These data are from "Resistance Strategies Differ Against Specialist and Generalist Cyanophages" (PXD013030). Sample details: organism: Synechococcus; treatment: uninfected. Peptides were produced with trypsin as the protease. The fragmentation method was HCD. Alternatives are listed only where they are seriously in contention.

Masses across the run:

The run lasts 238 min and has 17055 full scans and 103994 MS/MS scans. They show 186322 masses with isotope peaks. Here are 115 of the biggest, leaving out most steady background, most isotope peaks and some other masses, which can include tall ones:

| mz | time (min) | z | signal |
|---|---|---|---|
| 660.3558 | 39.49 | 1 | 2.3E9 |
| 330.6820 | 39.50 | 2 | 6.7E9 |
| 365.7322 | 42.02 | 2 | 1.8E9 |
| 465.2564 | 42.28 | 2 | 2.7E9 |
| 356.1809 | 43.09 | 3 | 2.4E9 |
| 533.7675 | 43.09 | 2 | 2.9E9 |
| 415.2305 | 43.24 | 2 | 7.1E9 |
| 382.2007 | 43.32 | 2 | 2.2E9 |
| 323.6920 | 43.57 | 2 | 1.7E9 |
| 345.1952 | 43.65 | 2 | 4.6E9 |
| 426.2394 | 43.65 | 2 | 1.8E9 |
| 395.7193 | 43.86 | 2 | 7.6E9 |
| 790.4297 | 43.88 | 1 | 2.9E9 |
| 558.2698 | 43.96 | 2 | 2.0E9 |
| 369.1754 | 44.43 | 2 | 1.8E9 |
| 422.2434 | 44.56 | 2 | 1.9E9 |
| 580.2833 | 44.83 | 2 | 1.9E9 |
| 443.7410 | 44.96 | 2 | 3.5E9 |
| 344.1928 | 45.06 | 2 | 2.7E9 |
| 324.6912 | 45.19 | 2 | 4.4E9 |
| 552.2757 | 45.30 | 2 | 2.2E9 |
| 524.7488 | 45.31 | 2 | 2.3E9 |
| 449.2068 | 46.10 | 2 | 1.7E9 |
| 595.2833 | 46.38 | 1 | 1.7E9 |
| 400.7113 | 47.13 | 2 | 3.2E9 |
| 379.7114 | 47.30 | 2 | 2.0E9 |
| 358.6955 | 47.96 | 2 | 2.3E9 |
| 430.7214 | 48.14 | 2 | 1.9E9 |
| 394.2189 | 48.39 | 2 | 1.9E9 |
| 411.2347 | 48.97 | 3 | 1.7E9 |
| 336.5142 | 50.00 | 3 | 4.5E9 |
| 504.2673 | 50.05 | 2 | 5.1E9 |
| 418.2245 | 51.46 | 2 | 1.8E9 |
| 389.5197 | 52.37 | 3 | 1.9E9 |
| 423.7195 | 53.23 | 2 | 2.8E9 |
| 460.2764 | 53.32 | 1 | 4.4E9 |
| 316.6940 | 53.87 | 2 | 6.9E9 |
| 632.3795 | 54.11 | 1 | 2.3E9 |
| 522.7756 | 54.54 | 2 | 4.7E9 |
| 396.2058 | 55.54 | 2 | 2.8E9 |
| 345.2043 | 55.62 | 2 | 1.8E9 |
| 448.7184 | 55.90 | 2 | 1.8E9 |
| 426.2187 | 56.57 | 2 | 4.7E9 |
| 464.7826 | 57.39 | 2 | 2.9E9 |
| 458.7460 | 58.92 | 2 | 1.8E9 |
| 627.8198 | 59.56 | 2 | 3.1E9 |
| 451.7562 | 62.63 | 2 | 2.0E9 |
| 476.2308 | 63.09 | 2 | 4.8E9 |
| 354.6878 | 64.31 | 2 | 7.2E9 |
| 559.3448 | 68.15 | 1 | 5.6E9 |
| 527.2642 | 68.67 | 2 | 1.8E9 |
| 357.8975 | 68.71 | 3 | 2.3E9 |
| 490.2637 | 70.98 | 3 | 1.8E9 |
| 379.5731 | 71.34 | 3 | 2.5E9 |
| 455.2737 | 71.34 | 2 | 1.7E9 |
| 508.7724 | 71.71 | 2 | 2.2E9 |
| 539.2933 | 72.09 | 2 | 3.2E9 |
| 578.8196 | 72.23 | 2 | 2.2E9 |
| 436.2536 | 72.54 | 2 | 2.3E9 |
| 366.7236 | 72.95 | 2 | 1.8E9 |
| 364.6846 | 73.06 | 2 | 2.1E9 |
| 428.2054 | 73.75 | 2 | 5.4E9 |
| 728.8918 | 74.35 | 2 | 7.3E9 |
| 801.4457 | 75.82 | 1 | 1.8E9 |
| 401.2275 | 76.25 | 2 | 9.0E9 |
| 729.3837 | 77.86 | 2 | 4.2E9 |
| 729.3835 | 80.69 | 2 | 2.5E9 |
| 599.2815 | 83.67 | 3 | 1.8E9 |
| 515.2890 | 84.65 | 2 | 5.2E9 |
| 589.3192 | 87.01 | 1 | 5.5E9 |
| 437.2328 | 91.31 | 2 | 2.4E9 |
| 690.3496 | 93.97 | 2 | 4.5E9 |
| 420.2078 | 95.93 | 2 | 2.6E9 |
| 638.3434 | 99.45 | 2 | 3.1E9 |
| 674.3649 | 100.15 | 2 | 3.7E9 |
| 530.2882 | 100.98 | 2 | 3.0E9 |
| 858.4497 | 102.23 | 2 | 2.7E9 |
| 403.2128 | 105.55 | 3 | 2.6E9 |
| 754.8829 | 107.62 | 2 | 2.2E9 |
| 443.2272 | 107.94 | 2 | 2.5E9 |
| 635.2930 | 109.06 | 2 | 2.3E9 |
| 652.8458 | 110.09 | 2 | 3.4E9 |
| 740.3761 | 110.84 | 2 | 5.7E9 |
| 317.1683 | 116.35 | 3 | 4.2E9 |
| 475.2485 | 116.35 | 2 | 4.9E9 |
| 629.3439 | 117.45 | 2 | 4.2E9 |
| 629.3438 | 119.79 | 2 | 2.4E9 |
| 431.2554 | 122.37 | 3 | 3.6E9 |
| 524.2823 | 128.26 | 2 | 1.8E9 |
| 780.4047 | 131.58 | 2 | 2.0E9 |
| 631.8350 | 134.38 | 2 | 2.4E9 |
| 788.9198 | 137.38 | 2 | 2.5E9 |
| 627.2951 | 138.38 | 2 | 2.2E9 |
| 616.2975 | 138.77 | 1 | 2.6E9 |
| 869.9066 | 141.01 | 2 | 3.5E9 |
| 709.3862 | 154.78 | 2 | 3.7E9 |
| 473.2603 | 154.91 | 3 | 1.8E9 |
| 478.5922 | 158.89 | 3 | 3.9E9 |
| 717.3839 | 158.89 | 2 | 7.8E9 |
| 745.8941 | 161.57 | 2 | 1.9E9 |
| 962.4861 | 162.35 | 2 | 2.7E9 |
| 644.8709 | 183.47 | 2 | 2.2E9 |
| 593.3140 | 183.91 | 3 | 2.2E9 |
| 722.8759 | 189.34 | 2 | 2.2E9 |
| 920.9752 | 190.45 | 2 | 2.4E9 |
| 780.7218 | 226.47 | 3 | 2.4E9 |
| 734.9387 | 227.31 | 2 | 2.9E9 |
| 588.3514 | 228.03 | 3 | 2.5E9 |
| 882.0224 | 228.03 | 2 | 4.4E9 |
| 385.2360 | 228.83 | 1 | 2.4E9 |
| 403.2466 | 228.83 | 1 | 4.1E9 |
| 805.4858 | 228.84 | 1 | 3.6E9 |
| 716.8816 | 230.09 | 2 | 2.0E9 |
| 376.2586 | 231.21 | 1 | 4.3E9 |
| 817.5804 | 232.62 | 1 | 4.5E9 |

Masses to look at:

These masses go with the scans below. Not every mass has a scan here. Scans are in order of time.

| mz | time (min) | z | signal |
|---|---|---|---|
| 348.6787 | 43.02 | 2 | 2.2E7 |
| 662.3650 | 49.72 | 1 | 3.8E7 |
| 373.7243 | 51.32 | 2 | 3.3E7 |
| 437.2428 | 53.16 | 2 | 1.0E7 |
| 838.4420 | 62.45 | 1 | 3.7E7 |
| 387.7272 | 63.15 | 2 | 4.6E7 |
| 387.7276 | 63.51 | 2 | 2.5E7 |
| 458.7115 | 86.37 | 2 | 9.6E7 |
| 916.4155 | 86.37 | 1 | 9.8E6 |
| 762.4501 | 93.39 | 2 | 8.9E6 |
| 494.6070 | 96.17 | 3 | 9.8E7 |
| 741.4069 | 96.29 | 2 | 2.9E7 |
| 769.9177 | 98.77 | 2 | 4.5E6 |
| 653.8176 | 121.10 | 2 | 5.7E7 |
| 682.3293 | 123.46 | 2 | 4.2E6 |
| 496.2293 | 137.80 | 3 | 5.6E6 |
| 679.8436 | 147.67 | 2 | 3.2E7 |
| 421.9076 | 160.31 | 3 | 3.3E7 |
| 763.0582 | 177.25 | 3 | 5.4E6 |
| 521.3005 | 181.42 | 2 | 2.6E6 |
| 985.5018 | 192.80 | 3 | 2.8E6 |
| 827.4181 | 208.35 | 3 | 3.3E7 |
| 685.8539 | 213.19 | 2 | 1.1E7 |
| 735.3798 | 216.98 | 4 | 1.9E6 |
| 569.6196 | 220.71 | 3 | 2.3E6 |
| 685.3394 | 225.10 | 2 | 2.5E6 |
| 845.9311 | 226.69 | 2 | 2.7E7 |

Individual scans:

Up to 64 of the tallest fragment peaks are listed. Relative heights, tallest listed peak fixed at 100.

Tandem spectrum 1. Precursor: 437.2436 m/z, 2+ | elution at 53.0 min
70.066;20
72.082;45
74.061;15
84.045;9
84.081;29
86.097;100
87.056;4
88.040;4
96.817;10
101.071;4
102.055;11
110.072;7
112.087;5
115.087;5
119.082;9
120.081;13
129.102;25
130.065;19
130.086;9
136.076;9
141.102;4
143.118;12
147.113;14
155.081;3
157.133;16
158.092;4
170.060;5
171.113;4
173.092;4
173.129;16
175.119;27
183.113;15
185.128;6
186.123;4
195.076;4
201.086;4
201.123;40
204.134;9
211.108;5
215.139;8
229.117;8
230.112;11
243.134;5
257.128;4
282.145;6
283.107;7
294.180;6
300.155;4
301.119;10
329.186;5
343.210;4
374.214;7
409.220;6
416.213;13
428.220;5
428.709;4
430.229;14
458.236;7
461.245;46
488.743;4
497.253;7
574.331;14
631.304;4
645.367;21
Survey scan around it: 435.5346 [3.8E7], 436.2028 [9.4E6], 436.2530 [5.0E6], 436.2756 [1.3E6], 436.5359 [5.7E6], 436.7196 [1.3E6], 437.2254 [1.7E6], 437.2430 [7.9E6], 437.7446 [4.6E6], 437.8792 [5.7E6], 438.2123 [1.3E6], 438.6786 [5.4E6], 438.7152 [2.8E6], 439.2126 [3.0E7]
First choice: EVAISAQR, 98%
Peaks accounted for:
imm(L/I)	86.097
y4	461.245
imm(V)	72.082
a2	201.123
y1	175.119
y6	645.367
int AI-CO	157.133
y5	574.331
int VA-CO	143.118
a1	102.055
imm(E-H2O)	84.045
b2	229.117
y3	374.214
int AI	185.128
b3-H2O	282.145
imm(R-NH3)	112.087
b2-H2O	211.108
b3	300.155
imm(Q)	101.071
y1-NH3	158.092
int VA	171.113

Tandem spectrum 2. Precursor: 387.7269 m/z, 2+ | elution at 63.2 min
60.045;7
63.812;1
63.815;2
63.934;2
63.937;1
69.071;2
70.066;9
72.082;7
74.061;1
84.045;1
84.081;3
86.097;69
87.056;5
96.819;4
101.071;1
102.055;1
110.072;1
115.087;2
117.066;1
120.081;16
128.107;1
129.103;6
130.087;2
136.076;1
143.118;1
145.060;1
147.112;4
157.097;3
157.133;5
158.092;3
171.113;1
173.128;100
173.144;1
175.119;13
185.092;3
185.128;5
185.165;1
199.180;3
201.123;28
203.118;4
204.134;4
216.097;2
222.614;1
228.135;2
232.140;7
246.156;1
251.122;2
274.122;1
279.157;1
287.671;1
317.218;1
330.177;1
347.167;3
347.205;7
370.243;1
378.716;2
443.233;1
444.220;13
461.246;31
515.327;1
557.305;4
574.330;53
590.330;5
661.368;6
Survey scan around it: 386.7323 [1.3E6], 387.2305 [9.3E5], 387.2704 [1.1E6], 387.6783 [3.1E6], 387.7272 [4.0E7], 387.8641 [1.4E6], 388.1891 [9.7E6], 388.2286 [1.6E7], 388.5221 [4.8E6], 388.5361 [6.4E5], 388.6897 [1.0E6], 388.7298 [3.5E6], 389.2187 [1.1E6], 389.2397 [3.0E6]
First choice: LSLNTAR, 99%
Peaks accounted for:
a2	173.128
imm(L/I)	86.097
y5	574.330
y4	461.246
b2	201.123
y1	175.119
y4-NH3	444.220
y3	347.205
imm(S)	60.045
y6	661.368
imm(N)	87.056
y5-NH3	557.305
y1-NH3	158.092
int NT	216.097
int LN	228.135
y5-NH3++	279.157
y4-NH3++	222.614
y5++	287.671
imm(T)	74.061
y3-NH3	330.177
y2	246.156
y4-H2O	443.233

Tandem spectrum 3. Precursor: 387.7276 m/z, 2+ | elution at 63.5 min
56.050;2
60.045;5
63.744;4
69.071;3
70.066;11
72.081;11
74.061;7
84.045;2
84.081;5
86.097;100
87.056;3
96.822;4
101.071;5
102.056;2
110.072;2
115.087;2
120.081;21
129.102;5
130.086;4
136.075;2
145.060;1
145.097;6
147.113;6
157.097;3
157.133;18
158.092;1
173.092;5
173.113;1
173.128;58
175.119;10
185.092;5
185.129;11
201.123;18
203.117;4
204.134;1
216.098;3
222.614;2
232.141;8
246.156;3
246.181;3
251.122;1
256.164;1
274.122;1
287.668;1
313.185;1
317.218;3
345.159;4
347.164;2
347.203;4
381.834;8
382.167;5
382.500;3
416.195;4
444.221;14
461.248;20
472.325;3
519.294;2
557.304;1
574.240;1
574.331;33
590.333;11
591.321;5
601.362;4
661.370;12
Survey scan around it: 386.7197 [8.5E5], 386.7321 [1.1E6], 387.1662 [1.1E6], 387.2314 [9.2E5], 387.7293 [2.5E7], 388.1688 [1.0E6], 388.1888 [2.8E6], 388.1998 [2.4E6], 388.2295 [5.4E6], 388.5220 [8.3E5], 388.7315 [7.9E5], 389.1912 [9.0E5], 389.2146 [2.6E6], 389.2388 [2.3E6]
Same precursor as scan 2 and at about the same time. Shared peaks include scan 2's b2, y1, y2, y3, y4, y5, y5++ and y6.
First choice: LSLNTAR, 99%
Peaks accounted for:
imm(L/I)	86.097
a2	173.128
y5	574.331
y4	461.248
b2	201.123
y4-NH3	444.221
y6	661.370
y1	175.119
imm(T)	74.061
int TA-CO	145.097
imm(S)	60.045
int TA	173.092
y3	347.203
int NT	216.098
y2	246.156
imm(N)	87.056
y4-NH3++	222.614
y1-NH3	158.092
y5++	287.668
y5-NH3	557.304

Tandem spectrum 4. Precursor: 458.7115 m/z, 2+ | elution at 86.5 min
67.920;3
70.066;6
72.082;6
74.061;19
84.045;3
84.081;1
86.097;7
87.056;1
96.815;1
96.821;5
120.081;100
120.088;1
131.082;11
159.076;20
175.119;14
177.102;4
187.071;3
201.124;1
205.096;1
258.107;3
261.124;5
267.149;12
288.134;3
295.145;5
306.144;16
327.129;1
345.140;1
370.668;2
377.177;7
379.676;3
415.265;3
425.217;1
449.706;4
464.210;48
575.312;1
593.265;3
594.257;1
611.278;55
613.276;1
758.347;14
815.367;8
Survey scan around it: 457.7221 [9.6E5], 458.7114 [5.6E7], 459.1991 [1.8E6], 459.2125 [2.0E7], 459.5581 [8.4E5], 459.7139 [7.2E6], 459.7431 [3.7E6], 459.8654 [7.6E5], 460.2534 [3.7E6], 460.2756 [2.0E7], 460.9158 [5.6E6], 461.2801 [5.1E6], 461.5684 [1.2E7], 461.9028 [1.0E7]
First choice: TGFFSSDR, 99%
Peaks accounted for:
imm(F)	120.081
y5	611.278
y4	464.210
b2	159.076
a1	74.061
b3	306.144
y1	175.119
y6	758.347
int FF-CO	267.149
a2	131.082
y7	815.367
y3	377.177
int FF	295.145
precursor-H2O++	449.706
int GF-CO	177.102
y6++	379.676
y5-H2O	593.265
b3-H2O	288.134
y6-H2O++	370.668
y5-NH3	594.257
int GF	205.096

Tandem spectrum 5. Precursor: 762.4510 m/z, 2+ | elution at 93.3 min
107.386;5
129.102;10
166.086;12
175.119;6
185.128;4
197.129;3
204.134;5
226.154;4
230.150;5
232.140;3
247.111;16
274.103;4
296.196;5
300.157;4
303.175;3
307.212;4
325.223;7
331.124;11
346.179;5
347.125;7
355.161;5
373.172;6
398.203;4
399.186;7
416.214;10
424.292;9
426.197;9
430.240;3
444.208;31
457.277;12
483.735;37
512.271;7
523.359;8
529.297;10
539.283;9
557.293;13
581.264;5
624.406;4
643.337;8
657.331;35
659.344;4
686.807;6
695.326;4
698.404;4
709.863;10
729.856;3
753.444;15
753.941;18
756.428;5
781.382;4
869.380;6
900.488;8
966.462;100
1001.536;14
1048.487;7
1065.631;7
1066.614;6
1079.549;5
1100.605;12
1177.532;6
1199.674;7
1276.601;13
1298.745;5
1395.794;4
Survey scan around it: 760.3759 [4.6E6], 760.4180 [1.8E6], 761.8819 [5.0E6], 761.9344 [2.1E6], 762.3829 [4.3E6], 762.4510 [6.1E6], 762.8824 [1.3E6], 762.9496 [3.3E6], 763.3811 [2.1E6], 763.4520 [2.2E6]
First choice: KPVVVTGALQTPTGR, 99%
Peaks accounted for:
precursor-NH3++	753.941
precursor-H2O++	753.444
y10	1001.536
y11	1100.605
b4	424.292
y9	900.488
b5	523.359
y12	1199.674
b3	325.223
y1	175.119
int PVV	296.196
y13	1298.745
y14	1395.794
b2	226.154
y6	659.344
b6	624.406
b3-H2O	307.212
y14++	698.404
int TPT	300.157
y2	232.140
y4	430.240
Another precursor seems to contribute: IGSDALPPDPQEQR (2+), giving y2 303.175, b4 373.172, b5 444.208, b6 557.293, y5 657.331, y8 966.462, y9 1079.549

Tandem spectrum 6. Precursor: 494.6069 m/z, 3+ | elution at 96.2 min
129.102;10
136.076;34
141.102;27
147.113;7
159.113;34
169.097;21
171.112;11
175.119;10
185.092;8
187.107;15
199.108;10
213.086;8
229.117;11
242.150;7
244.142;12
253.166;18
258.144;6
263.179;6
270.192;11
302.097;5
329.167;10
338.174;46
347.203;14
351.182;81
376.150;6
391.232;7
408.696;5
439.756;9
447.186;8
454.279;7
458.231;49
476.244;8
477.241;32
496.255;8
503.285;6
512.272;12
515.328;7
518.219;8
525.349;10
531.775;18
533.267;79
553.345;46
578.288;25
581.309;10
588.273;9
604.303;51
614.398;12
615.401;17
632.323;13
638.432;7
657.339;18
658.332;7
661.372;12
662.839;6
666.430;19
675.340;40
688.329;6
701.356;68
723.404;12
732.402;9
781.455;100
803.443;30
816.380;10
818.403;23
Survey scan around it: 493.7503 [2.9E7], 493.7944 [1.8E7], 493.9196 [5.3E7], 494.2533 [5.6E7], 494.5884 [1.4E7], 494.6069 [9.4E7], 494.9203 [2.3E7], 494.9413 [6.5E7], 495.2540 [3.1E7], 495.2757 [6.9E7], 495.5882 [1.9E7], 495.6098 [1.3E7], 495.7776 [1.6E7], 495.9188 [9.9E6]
First choice: LRPSVLDPAGEATR, 99%
Peaks accounted for:
b7	781.455
y7++	351.182
y5	533.267
y7	701.356
y6	604.303
y4-H2O	458.231
b5	553.345
int SV-CO	159.113
int PA-CO	141.102
int PA	169.097
b6	666.430
b2-NH3	253.166
int SV	187.107
y3	347.203
int PSVLD	512.272
b2	270.192
int LD	229.117
y8	816.380
y1	175.119
a5	525.349
b8++	439.756
int DP	213.086
int PS	185.092
y4	476.244
b4	454.279
b7++	391.232
a6	638.432
y8++	408.696

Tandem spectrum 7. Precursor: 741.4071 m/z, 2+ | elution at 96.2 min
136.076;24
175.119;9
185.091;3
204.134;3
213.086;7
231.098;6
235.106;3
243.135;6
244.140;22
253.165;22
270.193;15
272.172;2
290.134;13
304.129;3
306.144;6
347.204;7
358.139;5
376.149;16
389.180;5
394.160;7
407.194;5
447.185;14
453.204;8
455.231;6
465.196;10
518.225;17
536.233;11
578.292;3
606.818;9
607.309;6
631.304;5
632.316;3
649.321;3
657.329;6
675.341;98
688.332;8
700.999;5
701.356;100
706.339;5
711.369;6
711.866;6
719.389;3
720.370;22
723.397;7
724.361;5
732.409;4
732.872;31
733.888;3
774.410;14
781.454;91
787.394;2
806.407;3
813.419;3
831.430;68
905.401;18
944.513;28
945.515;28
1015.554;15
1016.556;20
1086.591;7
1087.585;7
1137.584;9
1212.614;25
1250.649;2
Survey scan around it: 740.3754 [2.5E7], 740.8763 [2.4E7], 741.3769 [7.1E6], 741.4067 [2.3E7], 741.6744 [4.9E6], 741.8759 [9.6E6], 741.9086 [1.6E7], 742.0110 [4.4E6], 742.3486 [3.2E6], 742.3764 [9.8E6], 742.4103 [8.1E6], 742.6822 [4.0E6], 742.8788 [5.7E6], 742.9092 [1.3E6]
The same neutral mass as scan 6, in a different charge state and at about the same time. The peaks in common include that scan's b2, b7, y1, y3 and y7.
First choice: LRPSVLDPAGEATR, 90%
Peaks accounted for:
y7	701.356
b7	781.454
y12	1212.614
b2-NH3	253.165
b2	270.193
y1	175.119
y12++	606.818
y3	347.204
precursor-H2O++	732.409
Another precursor seems to contribute: ETYAALGVPTGSASR (2+), giving b2 231.098, b3 394.160, b4 465.196, b5 536.233, y6 578.292, b6 649.321, y7 675.341, b7 706.339, y8 774.410, y9 831.430, y10 944.513, y11 1015.554, y12 1086.591

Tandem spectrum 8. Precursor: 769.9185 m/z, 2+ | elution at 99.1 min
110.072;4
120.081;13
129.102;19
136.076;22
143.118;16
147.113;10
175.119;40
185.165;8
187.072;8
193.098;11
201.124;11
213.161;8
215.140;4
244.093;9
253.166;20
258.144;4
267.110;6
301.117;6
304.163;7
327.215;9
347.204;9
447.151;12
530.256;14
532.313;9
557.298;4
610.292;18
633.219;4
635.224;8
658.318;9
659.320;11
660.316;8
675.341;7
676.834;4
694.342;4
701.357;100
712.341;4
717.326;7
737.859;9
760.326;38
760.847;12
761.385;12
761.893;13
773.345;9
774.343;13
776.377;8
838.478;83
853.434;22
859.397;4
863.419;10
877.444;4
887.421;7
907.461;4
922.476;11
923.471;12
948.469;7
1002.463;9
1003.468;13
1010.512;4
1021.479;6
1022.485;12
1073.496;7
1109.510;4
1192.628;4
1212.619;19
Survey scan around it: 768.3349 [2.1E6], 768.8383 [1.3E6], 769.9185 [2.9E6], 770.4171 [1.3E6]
First choice: no confident match

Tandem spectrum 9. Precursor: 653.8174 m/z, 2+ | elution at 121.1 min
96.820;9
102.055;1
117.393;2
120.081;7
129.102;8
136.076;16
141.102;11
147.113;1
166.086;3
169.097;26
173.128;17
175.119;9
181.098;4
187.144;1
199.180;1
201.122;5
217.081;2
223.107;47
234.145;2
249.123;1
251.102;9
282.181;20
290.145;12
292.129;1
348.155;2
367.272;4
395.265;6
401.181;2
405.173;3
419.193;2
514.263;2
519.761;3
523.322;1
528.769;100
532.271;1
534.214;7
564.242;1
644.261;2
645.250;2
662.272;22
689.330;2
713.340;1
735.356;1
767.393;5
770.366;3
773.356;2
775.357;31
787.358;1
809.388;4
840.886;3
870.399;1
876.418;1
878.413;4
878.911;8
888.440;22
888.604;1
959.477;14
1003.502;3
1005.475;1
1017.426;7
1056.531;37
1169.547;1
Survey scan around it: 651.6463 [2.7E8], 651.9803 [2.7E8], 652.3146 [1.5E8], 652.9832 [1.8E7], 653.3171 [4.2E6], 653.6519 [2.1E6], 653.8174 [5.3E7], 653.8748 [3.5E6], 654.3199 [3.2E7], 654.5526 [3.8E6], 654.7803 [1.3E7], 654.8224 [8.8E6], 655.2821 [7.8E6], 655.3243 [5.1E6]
First choice: SYPALLQEDDR, 99%
Peaks accounted for:
y9++	528.769
a2	223.107
y9	1056.531
y6	775.357
int PA	169.097
y7	888.440
y5	662.272
int PAL	282.181
imm(Y)	136.076
y8	959.477
y2	290.145
int PA-CO	141.102
y1	175.119
b2	251.102
y4	534.214
int PALL	395.265
y9-H2O++	519.761
y3	405.173
b3	348.155
b4-H2O	401.181
b4	419.193
y5-NH3	645.250
b5-H2O	514.263
y5-H2O	644.261
imm(E)	102.055
b5	532.271
int PALLQ	523.322

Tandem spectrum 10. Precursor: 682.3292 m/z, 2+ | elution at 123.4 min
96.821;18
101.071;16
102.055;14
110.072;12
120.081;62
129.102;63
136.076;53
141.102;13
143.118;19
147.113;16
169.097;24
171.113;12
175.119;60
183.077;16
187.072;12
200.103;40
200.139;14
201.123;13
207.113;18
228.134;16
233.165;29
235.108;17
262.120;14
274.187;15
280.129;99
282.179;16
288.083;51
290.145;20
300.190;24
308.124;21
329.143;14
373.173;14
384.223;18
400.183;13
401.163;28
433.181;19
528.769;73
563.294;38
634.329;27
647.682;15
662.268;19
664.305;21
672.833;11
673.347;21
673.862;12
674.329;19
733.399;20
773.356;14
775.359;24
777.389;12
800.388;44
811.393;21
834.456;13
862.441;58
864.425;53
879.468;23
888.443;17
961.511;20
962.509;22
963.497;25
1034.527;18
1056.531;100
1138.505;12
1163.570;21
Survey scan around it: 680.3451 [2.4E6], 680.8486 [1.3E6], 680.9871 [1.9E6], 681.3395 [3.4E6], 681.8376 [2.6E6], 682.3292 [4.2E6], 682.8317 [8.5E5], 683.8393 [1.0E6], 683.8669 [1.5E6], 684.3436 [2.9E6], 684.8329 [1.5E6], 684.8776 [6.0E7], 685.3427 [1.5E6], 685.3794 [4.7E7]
Compared with scan 9, this peptide measures about 57.02 Da heavier. Recurring here: scan 9's y1, y2, y5, y6, y7, y9 and y9++. Shifted by that mass: scan 9's b2 to 308.124.
First choice: [+57.0215]-SYPALLQEDDR, 55%
Peaks accounted for:
y9	1056.531
a2	280.129
y9++	528.769
y1	175.119
imm(Y)	136.076
y6	775.359
b2	308.124
y2	290.145
y5	662.268
y7	888.443
imm(Q)	101.071
int PAL	282.179
imm(E)	102.055

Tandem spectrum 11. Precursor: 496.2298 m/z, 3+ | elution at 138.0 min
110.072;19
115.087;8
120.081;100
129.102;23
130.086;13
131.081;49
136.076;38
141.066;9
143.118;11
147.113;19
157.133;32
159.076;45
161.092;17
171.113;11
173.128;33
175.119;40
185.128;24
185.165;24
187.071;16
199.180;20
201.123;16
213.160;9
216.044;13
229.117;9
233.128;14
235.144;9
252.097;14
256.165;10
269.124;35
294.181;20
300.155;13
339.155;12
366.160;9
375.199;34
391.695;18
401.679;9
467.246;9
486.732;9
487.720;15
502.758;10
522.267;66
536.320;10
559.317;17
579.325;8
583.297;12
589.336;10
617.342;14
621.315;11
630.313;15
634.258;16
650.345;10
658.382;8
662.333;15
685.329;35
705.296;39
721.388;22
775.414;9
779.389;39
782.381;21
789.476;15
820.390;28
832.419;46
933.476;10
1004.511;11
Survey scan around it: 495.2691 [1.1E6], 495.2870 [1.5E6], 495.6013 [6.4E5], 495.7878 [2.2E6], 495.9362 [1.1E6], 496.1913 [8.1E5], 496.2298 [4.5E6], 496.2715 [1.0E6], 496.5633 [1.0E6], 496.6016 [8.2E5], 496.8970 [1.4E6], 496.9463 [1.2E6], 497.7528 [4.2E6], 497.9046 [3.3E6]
First choice: AYHDFAPYFAER, 99%
Peaks accounted for:
imm(F)	120.081
y4	522.267
y1	175.119
b6	705.296
imm(Y)	136.076
y5	685.329
y3	375.199
y6	782.381
imm(H)	110.072
y6++	391.695
b5	634.258
b7++	401.679

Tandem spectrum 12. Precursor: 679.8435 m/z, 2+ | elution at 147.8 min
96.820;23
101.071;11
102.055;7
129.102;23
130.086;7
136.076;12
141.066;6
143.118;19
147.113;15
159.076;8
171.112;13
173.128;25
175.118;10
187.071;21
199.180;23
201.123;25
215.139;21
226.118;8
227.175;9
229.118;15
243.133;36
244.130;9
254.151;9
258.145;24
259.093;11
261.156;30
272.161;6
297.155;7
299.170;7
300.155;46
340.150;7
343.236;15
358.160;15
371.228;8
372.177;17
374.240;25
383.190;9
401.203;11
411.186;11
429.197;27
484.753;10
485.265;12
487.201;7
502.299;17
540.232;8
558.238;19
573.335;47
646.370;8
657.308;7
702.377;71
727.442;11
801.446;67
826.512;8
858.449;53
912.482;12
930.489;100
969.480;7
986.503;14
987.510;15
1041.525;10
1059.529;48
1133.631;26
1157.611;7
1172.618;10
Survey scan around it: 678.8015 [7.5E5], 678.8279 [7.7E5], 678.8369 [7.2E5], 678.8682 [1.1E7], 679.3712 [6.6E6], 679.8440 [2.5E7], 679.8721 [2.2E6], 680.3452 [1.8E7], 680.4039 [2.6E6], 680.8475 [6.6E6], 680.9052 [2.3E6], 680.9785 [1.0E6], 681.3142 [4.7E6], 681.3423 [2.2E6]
First choice: ADLEEVEAQLNK, 99%
Peaks accounted for:
y8	930.489
y6	702.377
y7	801.446
y9	1059.529
y5	573.335
b3	300.155
int LE	243.133
y2	261.156
b4	429.197
y3	374.240
y1-H2O	129.102
b2	187.071
int LE-CO	215.139
b5	558.238
y4	502.299
int LEE	372.177
int DL	229.118
y1	147.113
int DLE	358.160
y8-H2O	912.482
int EE	259.093
b4-H2O	411.186
imm(Q)	101.071
a4	401.203
y10	1172.618
y9-H2O	1041.525
y2-NH3	244.130
a2	159.076
b5-H2O	540.232
imm(E)	102.055
int DLE-H2O	340.150
b6	657.308
y1-NH3	130.086
int DLEE	487.201
a3	272.161
Another precursor seems to contribute: SIGIQPDVLVC[+57.0215]R (2+), giving y1 175.118, b2 201.123, b3 258.145, b4 371.228, y5 646.370, y7 858.449, y8 986.503

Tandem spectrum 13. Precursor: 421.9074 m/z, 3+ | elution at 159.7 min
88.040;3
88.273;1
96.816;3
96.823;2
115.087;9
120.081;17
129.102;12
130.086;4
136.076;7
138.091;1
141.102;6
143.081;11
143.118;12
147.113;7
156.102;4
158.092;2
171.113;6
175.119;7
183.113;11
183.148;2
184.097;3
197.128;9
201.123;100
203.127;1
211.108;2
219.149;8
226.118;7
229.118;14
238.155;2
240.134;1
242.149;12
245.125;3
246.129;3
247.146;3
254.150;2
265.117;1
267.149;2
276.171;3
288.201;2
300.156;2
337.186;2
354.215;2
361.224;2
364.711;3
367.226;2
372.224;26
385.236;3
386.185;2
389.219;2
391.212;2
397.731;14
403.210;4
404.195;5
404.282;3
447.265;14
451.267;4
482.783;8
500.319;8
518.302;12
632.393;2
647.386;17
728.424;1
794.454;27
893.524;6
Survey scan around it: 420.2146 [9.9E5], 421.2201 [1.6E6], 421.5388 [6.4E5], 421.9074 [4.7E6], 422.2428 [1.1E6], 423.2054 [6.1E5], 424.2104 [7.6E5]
First choice: DLAAVFFKPQK, 99%
Peaks accounted for:
a2	201.123
y6	794.454
y3	372.224
y5	647.386
imm(F)	120.081
y6++	397.731
y7++	447.265
b2	229.118
y9++	518.302
int AV-CO	143.118
y1-H2O	129.102
y4-NH3++	242.149
int AA	143.081
int AA-CO	115.087
int VF-CO	219.149
y4	500.319
y8++	482.783
y1	147.113
int PQ	226.118
int AV	171.113
y7	893.524
y1-NH3	130.086
int VF	247.146
int FK	276.171
a1	88.040
y3-H2O	354.215
b3	300.156
y6-NH3++	389.219
b2-H2O	211.108
y2++	138.091

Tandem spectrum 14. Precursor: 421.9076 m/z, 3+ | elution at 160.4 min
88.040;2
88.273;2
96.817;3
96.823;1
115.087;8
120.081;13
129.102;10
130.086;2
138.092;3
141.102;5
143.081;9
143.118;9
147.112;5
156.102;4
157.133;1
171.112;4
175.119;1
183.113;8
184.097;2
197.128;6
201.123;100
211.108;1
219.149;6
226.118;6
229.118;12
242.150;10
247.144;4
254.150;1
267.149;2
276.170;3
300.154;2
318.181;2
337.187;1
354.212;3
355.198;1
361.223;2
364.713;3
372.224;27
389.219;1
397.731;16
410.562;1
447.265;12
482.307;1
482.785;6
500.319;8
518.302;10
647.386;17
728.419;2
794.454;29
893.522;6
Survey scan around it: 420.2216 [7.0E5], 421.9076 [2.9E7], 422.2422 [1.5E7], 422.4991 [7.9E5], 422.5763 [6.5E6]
The same precursor as scan 13. Recurring here: scan 13's y4, y5, y6, y6++, y7, y7++, y8++ and y9++.
First choice: DLAAVFFKPQK, 99%
Peaks accounted for:
a2	201.123
y6	794.454
y3	372.224
y5	647.386
y6++	397.731
imm(F)	120.081
b2	229.118
y7++	447.265
y4-NH3++	242.150
y9++	518.302
y1-H2O	129.102
int AA	143.081
int AV-CO	143.118
y4	500.319
int AA-CO	115.087
int VF-CO	219.149
int PQ	226.118
y7	893.522
y8++	482.785
y1	147.112
int VF	247.144
int AV	171.112
y2++	138.092
int FK	276.170
y3-H2O	354.212
y1-NH3	130.086
b3	300.154
a1	88.040
int AVF	318.181
y3-NH3	355.198
y4-H2O	482.307
y6-NH3++	389.219
b2-H2O	211.108

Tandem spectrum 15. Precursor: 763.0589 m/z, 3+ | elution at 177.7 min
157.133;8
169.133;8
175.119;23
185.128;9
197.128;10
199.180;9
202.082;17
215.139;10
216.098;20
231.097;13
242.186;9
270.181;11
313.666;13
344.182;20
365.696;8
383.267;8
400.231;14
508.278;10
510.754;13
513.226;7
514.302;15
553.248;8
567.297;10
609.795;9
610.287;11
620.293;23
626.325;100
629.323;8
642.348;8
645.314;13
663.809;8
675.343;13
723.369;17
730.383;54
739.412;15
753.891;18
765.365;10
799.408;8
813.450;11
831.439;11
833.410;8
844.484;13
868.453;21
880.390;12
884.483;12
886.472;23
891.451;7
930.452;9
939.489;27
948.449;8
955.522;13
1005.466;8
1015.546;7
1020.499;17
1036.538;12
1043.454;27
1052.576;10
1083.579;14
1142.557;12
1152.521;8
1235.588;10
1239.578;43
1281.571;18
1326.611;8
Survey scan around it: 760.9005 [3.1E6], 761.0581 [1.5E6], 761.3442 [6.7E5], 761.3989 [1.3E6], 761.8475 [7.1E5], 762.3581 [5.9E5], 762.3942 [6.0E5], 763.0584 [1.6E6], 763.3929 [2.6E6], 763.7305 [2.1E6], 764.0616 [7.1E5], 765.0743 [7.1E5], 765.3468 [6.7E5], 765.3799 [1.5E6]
First choice: SQPPAELPSAQELAEIPEGPAR, 90%
Peaks accounted for:
y6	626.325
y9	939.489
y1	175.119
y8	868.453
b2	216.098
b7	723.369
y7	739.412
y4	400.231
y6++	313.666
y20++	1036.538
b6	610.287
int PPAEL	508.278
b12	1235.588
y10	1052.576

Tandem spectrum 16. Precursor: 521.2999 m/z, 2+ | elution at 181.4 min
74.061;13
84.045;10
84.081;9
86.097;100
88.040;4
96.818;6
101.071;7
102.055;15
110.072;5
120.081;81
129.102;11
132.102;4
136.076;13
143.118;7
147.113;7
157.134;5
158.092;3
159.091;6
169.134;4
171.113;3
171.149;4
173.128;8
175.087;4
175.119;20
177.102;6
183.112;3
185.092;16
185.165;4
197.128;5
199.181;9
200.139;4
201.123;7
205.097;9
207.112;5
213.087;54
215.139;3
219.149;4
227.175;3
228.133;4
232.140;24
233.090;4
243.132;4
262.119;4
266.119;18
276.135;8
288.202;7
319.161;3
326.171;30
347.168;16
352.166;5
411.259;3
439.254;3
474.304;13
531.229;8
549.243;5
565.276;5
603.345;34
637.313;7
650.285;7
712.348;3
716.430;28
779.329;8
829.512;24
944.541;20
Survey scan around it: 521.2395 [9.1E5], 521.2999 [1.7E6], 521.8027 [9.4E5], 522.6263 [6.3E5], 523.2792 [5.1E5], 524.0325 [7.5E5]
First choice: PDLLESVLR, 99%
Peaks accounted for:
imm(L/I)	86.097
b2	213.087
y5	603.345
b3	326.171
y6	716.430
y7	829.512
y1	175.119
y8	944.541
a2	185.092
imm(E)	102.055
y4	474.304
imm(E-H2O)	84.045
int LL-CO	199.181
y2	288.202
b6-H2O	637.313
imm(D)	88.040
int LE	243.132
int LL	227.175
int LE-CO	215.139
y1-NH3	158.092
b4	439.254
a4	411.259

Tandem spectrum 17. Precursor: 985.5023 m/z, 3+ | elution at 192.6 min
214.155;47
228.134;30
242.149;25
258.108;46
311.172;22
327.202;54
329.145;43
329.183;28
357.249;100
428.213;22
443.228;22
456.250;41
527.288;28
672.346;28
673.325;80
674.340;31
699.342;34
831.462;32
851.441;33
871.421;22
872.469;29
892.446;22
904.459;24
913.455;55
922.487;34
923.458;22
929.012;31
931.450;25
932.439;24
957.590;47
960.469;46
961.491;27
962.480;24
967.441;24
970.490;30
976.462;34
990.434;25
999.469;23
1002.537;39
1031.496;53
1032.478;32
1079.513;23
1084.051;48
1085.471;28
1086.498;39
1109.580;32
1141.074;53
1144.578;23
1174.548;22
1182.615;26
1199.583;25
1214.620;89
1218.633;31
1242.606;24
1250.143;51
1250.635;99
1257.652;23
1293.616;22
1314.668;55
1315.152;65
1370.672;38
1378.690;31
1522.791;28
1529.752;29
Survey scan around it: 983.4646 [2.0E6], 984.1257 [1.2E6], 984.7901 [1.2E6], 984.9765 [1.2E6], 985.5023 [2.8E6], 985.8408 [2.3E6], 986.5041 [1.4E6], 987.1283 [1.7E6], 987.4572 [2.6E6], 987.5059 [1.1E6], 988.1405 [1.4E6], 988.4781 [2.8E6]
First choice: VVQEAFNYM[+15.9949]LSDAAQDKAPSLGFVPLK, 90%
Peaks accounted for:
y3	357.249
y23++ 13C	1250.635
y22++	1214.620
y24++	1314.668
b3	327.202
y21++	1141.074
y23++	1250.143
y20++	1084.051
y9	957.590
int DAA	258.108
int QEA	329.145
b4	456.250
y19++	1002.537
b6	674.340
y25++	1378.690
y18++	929.012
y17++	872.469
b5	527.288
y22-CH4SO++	1182.615
b18++	999.469
int VQEA	428.213
int AQDK	443.228

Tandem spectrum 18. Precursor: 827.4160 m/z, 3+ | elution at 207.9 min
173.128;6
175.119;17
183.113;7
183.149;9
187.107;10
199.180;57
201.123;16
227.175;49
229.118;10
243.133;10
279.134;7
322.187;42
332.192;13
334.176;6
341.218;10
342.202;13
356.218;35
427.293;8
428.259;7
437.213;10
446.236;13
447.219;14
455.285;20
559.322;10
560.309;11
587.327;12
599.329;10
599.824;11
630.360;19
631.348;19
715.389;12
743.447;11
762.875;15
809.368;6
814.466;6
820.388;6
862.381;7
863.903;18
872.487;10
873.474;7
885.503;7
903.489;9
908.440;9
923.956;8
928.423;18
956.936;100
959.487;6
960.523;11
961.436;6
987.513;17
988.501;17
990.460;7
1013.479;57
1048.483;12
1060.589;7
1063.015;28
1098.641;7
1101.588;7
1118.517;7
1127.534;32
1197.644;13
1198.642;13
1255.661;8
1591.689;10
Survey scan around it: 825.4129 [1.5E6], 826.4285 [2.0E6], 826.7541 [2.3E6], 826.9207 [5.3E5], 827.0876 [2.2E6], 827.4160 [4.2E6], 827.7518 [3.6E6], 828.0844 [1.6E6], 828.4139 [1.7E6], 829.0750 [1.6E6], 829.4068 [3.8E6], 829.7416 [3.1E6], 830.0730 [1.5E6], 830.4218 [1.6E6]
First choice: LLEVLGESDIQEFRLEGDDFR, 99%
Peaks accounted for:
y16++	956.936
a2	199.180
y17++	1013.479
b2	227.175
y2	322.187
b3	356.218
y19++	1127.534
y18++	1063.015
b4	455.285
y14++	863.903
y15++	928.423
y1	175.119
int EV-CO	201.123
y12++	762.875
b11 13C	1198.642
int LEV	342.202
b11	1197.644
int EV	229.118
y3	437.213
int LE	243.133
a4	427.293
y8-NH3	990.460
y13++	820.388

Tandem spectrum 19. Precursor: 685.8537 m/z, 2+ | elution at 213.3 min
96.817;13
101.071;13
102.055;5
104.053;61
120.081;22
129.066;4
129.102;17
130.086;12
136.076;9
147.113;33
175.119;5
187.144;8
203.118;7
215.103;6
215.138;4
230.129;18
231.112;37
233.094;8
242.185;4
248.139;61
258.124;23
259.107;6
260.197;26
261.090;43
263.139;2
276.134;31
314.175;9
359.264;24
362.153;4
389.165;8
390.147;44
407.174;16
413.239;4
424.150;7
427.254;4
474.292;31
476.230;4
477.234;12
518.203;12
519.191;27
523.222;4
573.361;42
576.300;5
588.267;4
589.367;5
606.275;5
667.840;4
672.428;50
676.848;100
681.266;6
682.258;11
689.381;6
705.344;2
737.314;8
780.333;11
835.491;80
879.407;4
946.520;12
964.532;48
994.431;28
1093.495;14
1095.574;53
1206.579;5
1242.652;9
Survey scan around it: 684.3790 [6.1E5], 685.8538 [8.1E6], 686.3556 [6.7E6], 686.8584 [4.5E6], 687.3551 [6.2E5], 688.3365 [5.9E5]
First choice: QFMEYVVDVLK, 99%
Peaks accounted for:
precursor-H2O++	676.848
y7	835.491
a2	248.139
imm(M)	104.053
y9	1095.574
y6	672.428
y8	964.532
b3-NH3	390.147
int ME	261.090
y5	573.361
y1	147.113
y4	474.292
b2	276.134
b8-H2O	994.431
b4-NH3	519.191
y2	260.197
y3	359.264
b2-H2O	258.124
imm(F)	120.081
y1-H2O	129.102
b3	407.174
b9-H2O	1093.495
a1	101.071
y8-H2O	946.520
b4-H2O	518.203
y1-NH3	130.086
int YVVD	477.234
b6-H2O	780.333
b5-NH3	682.258
y10	1242.652
imm(Y)	136.076
b3-H2O	389.165
int ME-CO	233.094
int MEY	424.150
b2-NH3	259.107
int VD	215.103
b5-H2O	681.266
imm(E)	102.055
b10-H2O	1206.579
b7-H2O	879.407
int VVDV	413.239
int MEYV	523.222
y2-H2O	242.185
int VDVL	427.254
int YV	263.139

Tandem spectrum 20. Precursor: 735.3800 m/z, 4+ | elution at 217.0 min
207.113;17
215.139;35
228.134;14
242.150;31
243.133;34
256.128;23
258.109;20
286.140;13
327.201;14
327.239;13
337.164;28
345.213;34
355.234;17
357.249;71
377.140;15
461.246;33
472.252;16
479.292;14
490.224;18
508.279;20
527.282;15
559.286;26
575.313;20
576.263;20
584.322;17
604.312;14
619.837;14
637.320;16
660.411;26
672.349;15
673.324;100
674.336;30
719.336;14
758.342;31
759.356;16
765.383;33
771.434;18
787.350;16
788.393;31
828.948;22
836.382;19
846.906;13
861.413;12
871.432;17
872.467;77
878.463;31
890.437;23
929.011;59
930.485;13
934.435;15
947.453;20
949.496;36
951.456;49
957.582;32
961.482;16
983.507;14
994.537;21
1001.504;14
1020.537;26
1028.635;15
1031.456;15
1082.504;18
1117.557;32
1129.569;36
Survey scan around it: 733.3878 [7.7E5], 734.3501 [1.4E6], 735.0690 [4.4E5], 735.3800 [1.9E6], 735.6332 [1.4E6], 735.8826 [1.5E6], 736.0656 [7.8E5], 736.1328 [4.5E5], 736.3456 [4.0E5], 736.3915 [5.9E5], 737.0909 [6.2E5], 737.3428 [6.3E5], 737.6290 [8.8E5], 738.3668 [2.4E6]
Compared with scan 17, the neutral mass is about 15.99 Da lighter. Recurring here: that scan's b3, b5, y3, y9, y17++ and y18++. Moved by the same mass, divided by the ion's charge: scan 17's y19++ to 994.537.
First choice: VVQEAFNYMLSDAAQDKAPSLGFVPLK, 90%
Peaks accounted for:
y17++	872.467
y3	357.249
y18++	929.011
b8	951.456
y9	957.582
b7	788.393
y6	660.411
int APS	256.128
y16++	828.948
y19++	994.537
int DAA	258.109
b17-NH3++	947.453
y15++	771.434
b9	1082.504
y24+++	871.432
b8-NH3	934.435
b5	527.282
b3	327.201
y9++	479.292

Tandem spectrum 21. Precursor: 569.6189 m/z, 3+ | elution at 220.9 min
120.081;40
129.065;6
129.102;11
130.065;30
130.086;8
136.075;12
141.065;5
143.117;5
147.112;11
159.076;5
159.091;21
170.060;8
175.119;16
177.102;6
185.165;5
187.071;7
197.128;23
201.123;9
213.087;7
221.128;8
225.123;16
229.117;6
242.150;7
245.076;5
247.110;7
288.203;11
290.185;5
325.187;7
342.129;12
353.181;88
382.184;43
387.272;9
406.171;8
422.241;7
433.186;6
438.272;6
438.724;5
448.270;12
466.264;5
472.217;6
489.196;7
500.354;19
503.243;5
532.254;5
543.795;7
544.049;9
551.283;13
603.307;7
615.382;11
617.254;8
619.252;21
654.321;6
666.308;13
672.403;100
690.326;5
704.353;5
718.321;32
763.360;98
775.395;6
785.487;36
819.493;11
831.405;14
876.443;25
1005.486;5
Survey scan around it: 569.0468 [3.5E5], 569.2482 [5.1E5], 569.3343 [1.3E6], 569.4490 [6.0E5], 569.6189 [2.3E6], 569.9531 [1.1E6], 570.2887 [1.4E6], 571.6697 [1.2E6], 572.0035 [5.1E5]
First choice: ADWVM[+15.9949]VLLPDEFQK, 99%
Peaks accounted for:
y6	763.360
y6++	382.184
imm(F)	120.081
b6	718.321
y7	876.443
b5	619.252
imm(W)	159.091
b7	831.405
y5	666.308
y4	551.283
int PDE	342.129
y1-H2O	129.102
y1	147.112
int PDEFQ	617.254
y1-NH3	130.086
y3	422.241
int PDEF	489.196
b2	187.071
b4	472.217
int WVM[+15.9949]	433.186
b6-CH4SO	654.321
a2	159.076
a6	690.326
y7++	438.724
int WVM[+15.9949]V	532.254

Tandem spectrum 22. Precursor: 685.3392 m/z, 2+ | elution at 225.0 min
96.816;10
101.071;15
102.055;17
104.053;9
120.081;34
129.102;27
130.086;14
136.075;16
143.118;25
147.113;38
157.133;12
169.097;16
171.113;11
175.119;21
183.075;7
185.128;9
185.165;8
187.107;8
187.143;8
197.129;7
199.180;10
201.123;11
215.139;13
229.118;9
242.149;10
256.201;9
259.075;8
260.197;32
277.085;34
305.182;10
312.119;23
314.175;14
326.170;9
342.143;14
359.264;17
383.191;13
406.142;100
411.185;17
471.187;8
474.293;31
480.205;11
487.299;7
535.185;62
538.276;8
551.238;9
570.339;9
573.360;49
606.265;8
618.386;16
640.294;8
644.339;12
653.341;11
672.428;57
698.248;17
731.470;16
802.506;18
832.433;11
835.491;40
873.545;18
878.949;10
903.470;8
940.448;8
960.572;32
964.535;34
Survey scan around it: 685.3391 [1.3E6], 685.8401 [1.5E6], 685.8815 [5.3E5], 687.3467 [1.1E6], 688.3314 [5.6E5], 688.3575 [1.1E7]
Against scan 19, the neutral mass is about 1.03 Da lighter. Recurring here: scan 19's y1, y2, y3, y4, y5, y6, y7 and y8. Moved by the same mass: that scan's b3 to 406.142.
First choice: [-17.0265]-QFM[+15.9949]EYVVDVLK, 99%
Peaks accounted for:
b3	406.142
b4	535.185
y6	672.428
y5	573.360
y7	835.491
y1	147.113
imm(F)	120.081
int M[+15.9949]E	277.085
y8	964.535
y2	260.197
y4	474.293
y1-H2O	129.102
b5	698.248
imm(E)	102.055
y3	359.264
imm(Y)	136.075
imm(Q)	101.071
y1-NH3	130.086
b3-CH4SO	342.143
precursor-CH4SO++	653.341
imm(M)	104.053
int M[+15.9949]E-H2O	259.075
b4-CH4SO	471.187

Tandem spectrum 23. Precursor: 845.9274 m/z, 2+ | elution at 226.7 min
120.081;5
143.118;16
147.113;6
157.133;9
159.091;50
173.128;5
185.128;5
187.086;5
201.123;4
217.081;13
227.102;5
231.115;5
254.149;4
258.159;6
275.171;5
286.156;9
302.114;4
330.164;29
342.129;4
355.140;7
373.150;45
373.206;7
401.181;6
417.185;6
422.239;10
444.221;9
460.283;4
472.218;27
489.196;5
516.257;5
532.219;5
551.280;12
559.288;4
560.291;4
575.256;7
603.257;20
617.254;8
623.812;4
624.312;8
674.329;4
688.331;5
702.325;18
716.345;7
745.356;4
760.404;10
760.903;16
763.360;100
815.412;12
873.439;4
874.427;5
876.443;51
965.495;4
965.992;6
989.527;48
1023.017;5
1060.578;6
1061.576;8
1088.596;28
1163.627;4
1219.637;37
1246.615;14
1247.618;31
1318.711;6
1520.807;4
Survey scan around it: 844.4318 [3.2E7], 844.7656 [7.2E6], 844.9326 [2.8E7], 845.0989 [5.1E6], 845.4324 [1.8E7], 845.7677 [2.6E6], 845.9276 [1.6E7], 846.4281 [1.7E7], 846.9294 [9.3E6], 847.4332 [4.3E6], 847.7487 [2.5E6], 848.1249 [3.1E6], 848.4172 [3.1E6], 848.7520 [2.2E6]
Relative to scan 21, the neutral mass is about 15.99 Da lighter. Shared peaks include scan 21's b4, y1, y3, y4, y6 and y7. Shifted by that mass: scan 21's b5 to 603.257, b6 to 702.325, b7 to 815.412.
First choice: ADWVMVLLPDEFQK, 99%
Peaks accounted for:
y6	763.360
y7	876.443
imm(W)	159.091
y8	989.527
b3	373.150
y10	1219.637
y9	1088.596
b4	472.218
b5	603.257
b6	702.325
y4	551.280
b7	815.412
y3	422.239
a4	444.221
int WV	286.156
int PDEFQ	617.254
b3-H2O	355.140
y11	1318.711
int WV-CO	258.159
y1	147.113
int DWV	401.181
y2	275.171
int PDEF	489.196
int VM	231.115
int DWVM	532.219
imm(F)	120.081
y6-H2O	745.356
int PDE	342.129
a6	674.329
int DW	302.114

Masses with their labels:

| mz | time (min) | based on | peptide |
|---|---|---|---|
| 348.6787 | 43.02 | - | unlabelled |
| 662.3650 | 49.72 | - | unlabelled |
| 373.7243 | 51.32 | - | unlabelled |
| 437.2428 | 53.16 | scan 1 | EVAISAQR |
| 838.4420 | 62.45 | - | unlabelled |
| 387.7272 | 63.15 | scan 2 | LSLNTAR |
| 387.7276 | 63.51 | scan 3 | LSLNTAR |
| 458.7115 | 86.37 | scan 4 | TGFFSSDR |
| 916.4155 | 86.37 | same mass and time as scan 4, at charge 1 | TGFFSSDR |
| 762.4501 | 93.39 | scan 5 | KPVVVTGALQTPTGR |
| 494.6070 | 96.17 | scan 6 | LRPSVLDPAGEATR |
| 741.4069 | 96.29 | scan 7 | LRPSVLDPAGEATR |
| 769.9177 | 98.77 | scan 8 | unlabelled |
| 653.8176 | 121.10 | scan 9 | SYPALLQEDDR |
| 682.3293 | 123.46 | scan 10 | [+57.0215]-SYPALLQEDDR (uncertain) |
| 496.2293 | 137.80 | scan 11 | AYHDFAPYFAER |
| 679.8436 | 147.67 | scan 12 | ADLEEVEAQLNK |
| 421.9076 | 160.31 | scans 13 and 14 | DLAAVFFKPQK |
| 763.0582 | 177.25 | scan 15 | SQPPAELPSAQELAEIPEGPAR |
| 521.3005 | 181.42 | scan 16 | PDLLESVLR |
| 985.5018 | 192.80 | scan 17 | VVQEAFNYM[+15.9949]LSDAAQDKAPSLGFVPLK |
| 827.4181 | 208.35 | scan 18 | LLEVLGESDIQEFRLEGDDFR |
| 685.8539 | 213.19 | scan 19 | QFMEYVVDVLK |
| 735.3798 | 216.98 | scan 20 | VVQEAFNYMLSDAAQDKAPSLGFVPLK |
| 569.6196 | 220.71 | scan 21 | ADWVM[+15.9949]VLLPDEFQK |
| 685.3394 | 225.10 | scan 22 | [-17.0265]-QFM[+15.9949]EYVVDVLK |
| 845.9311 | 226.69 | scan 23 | ADWVMVLLPDEFQK |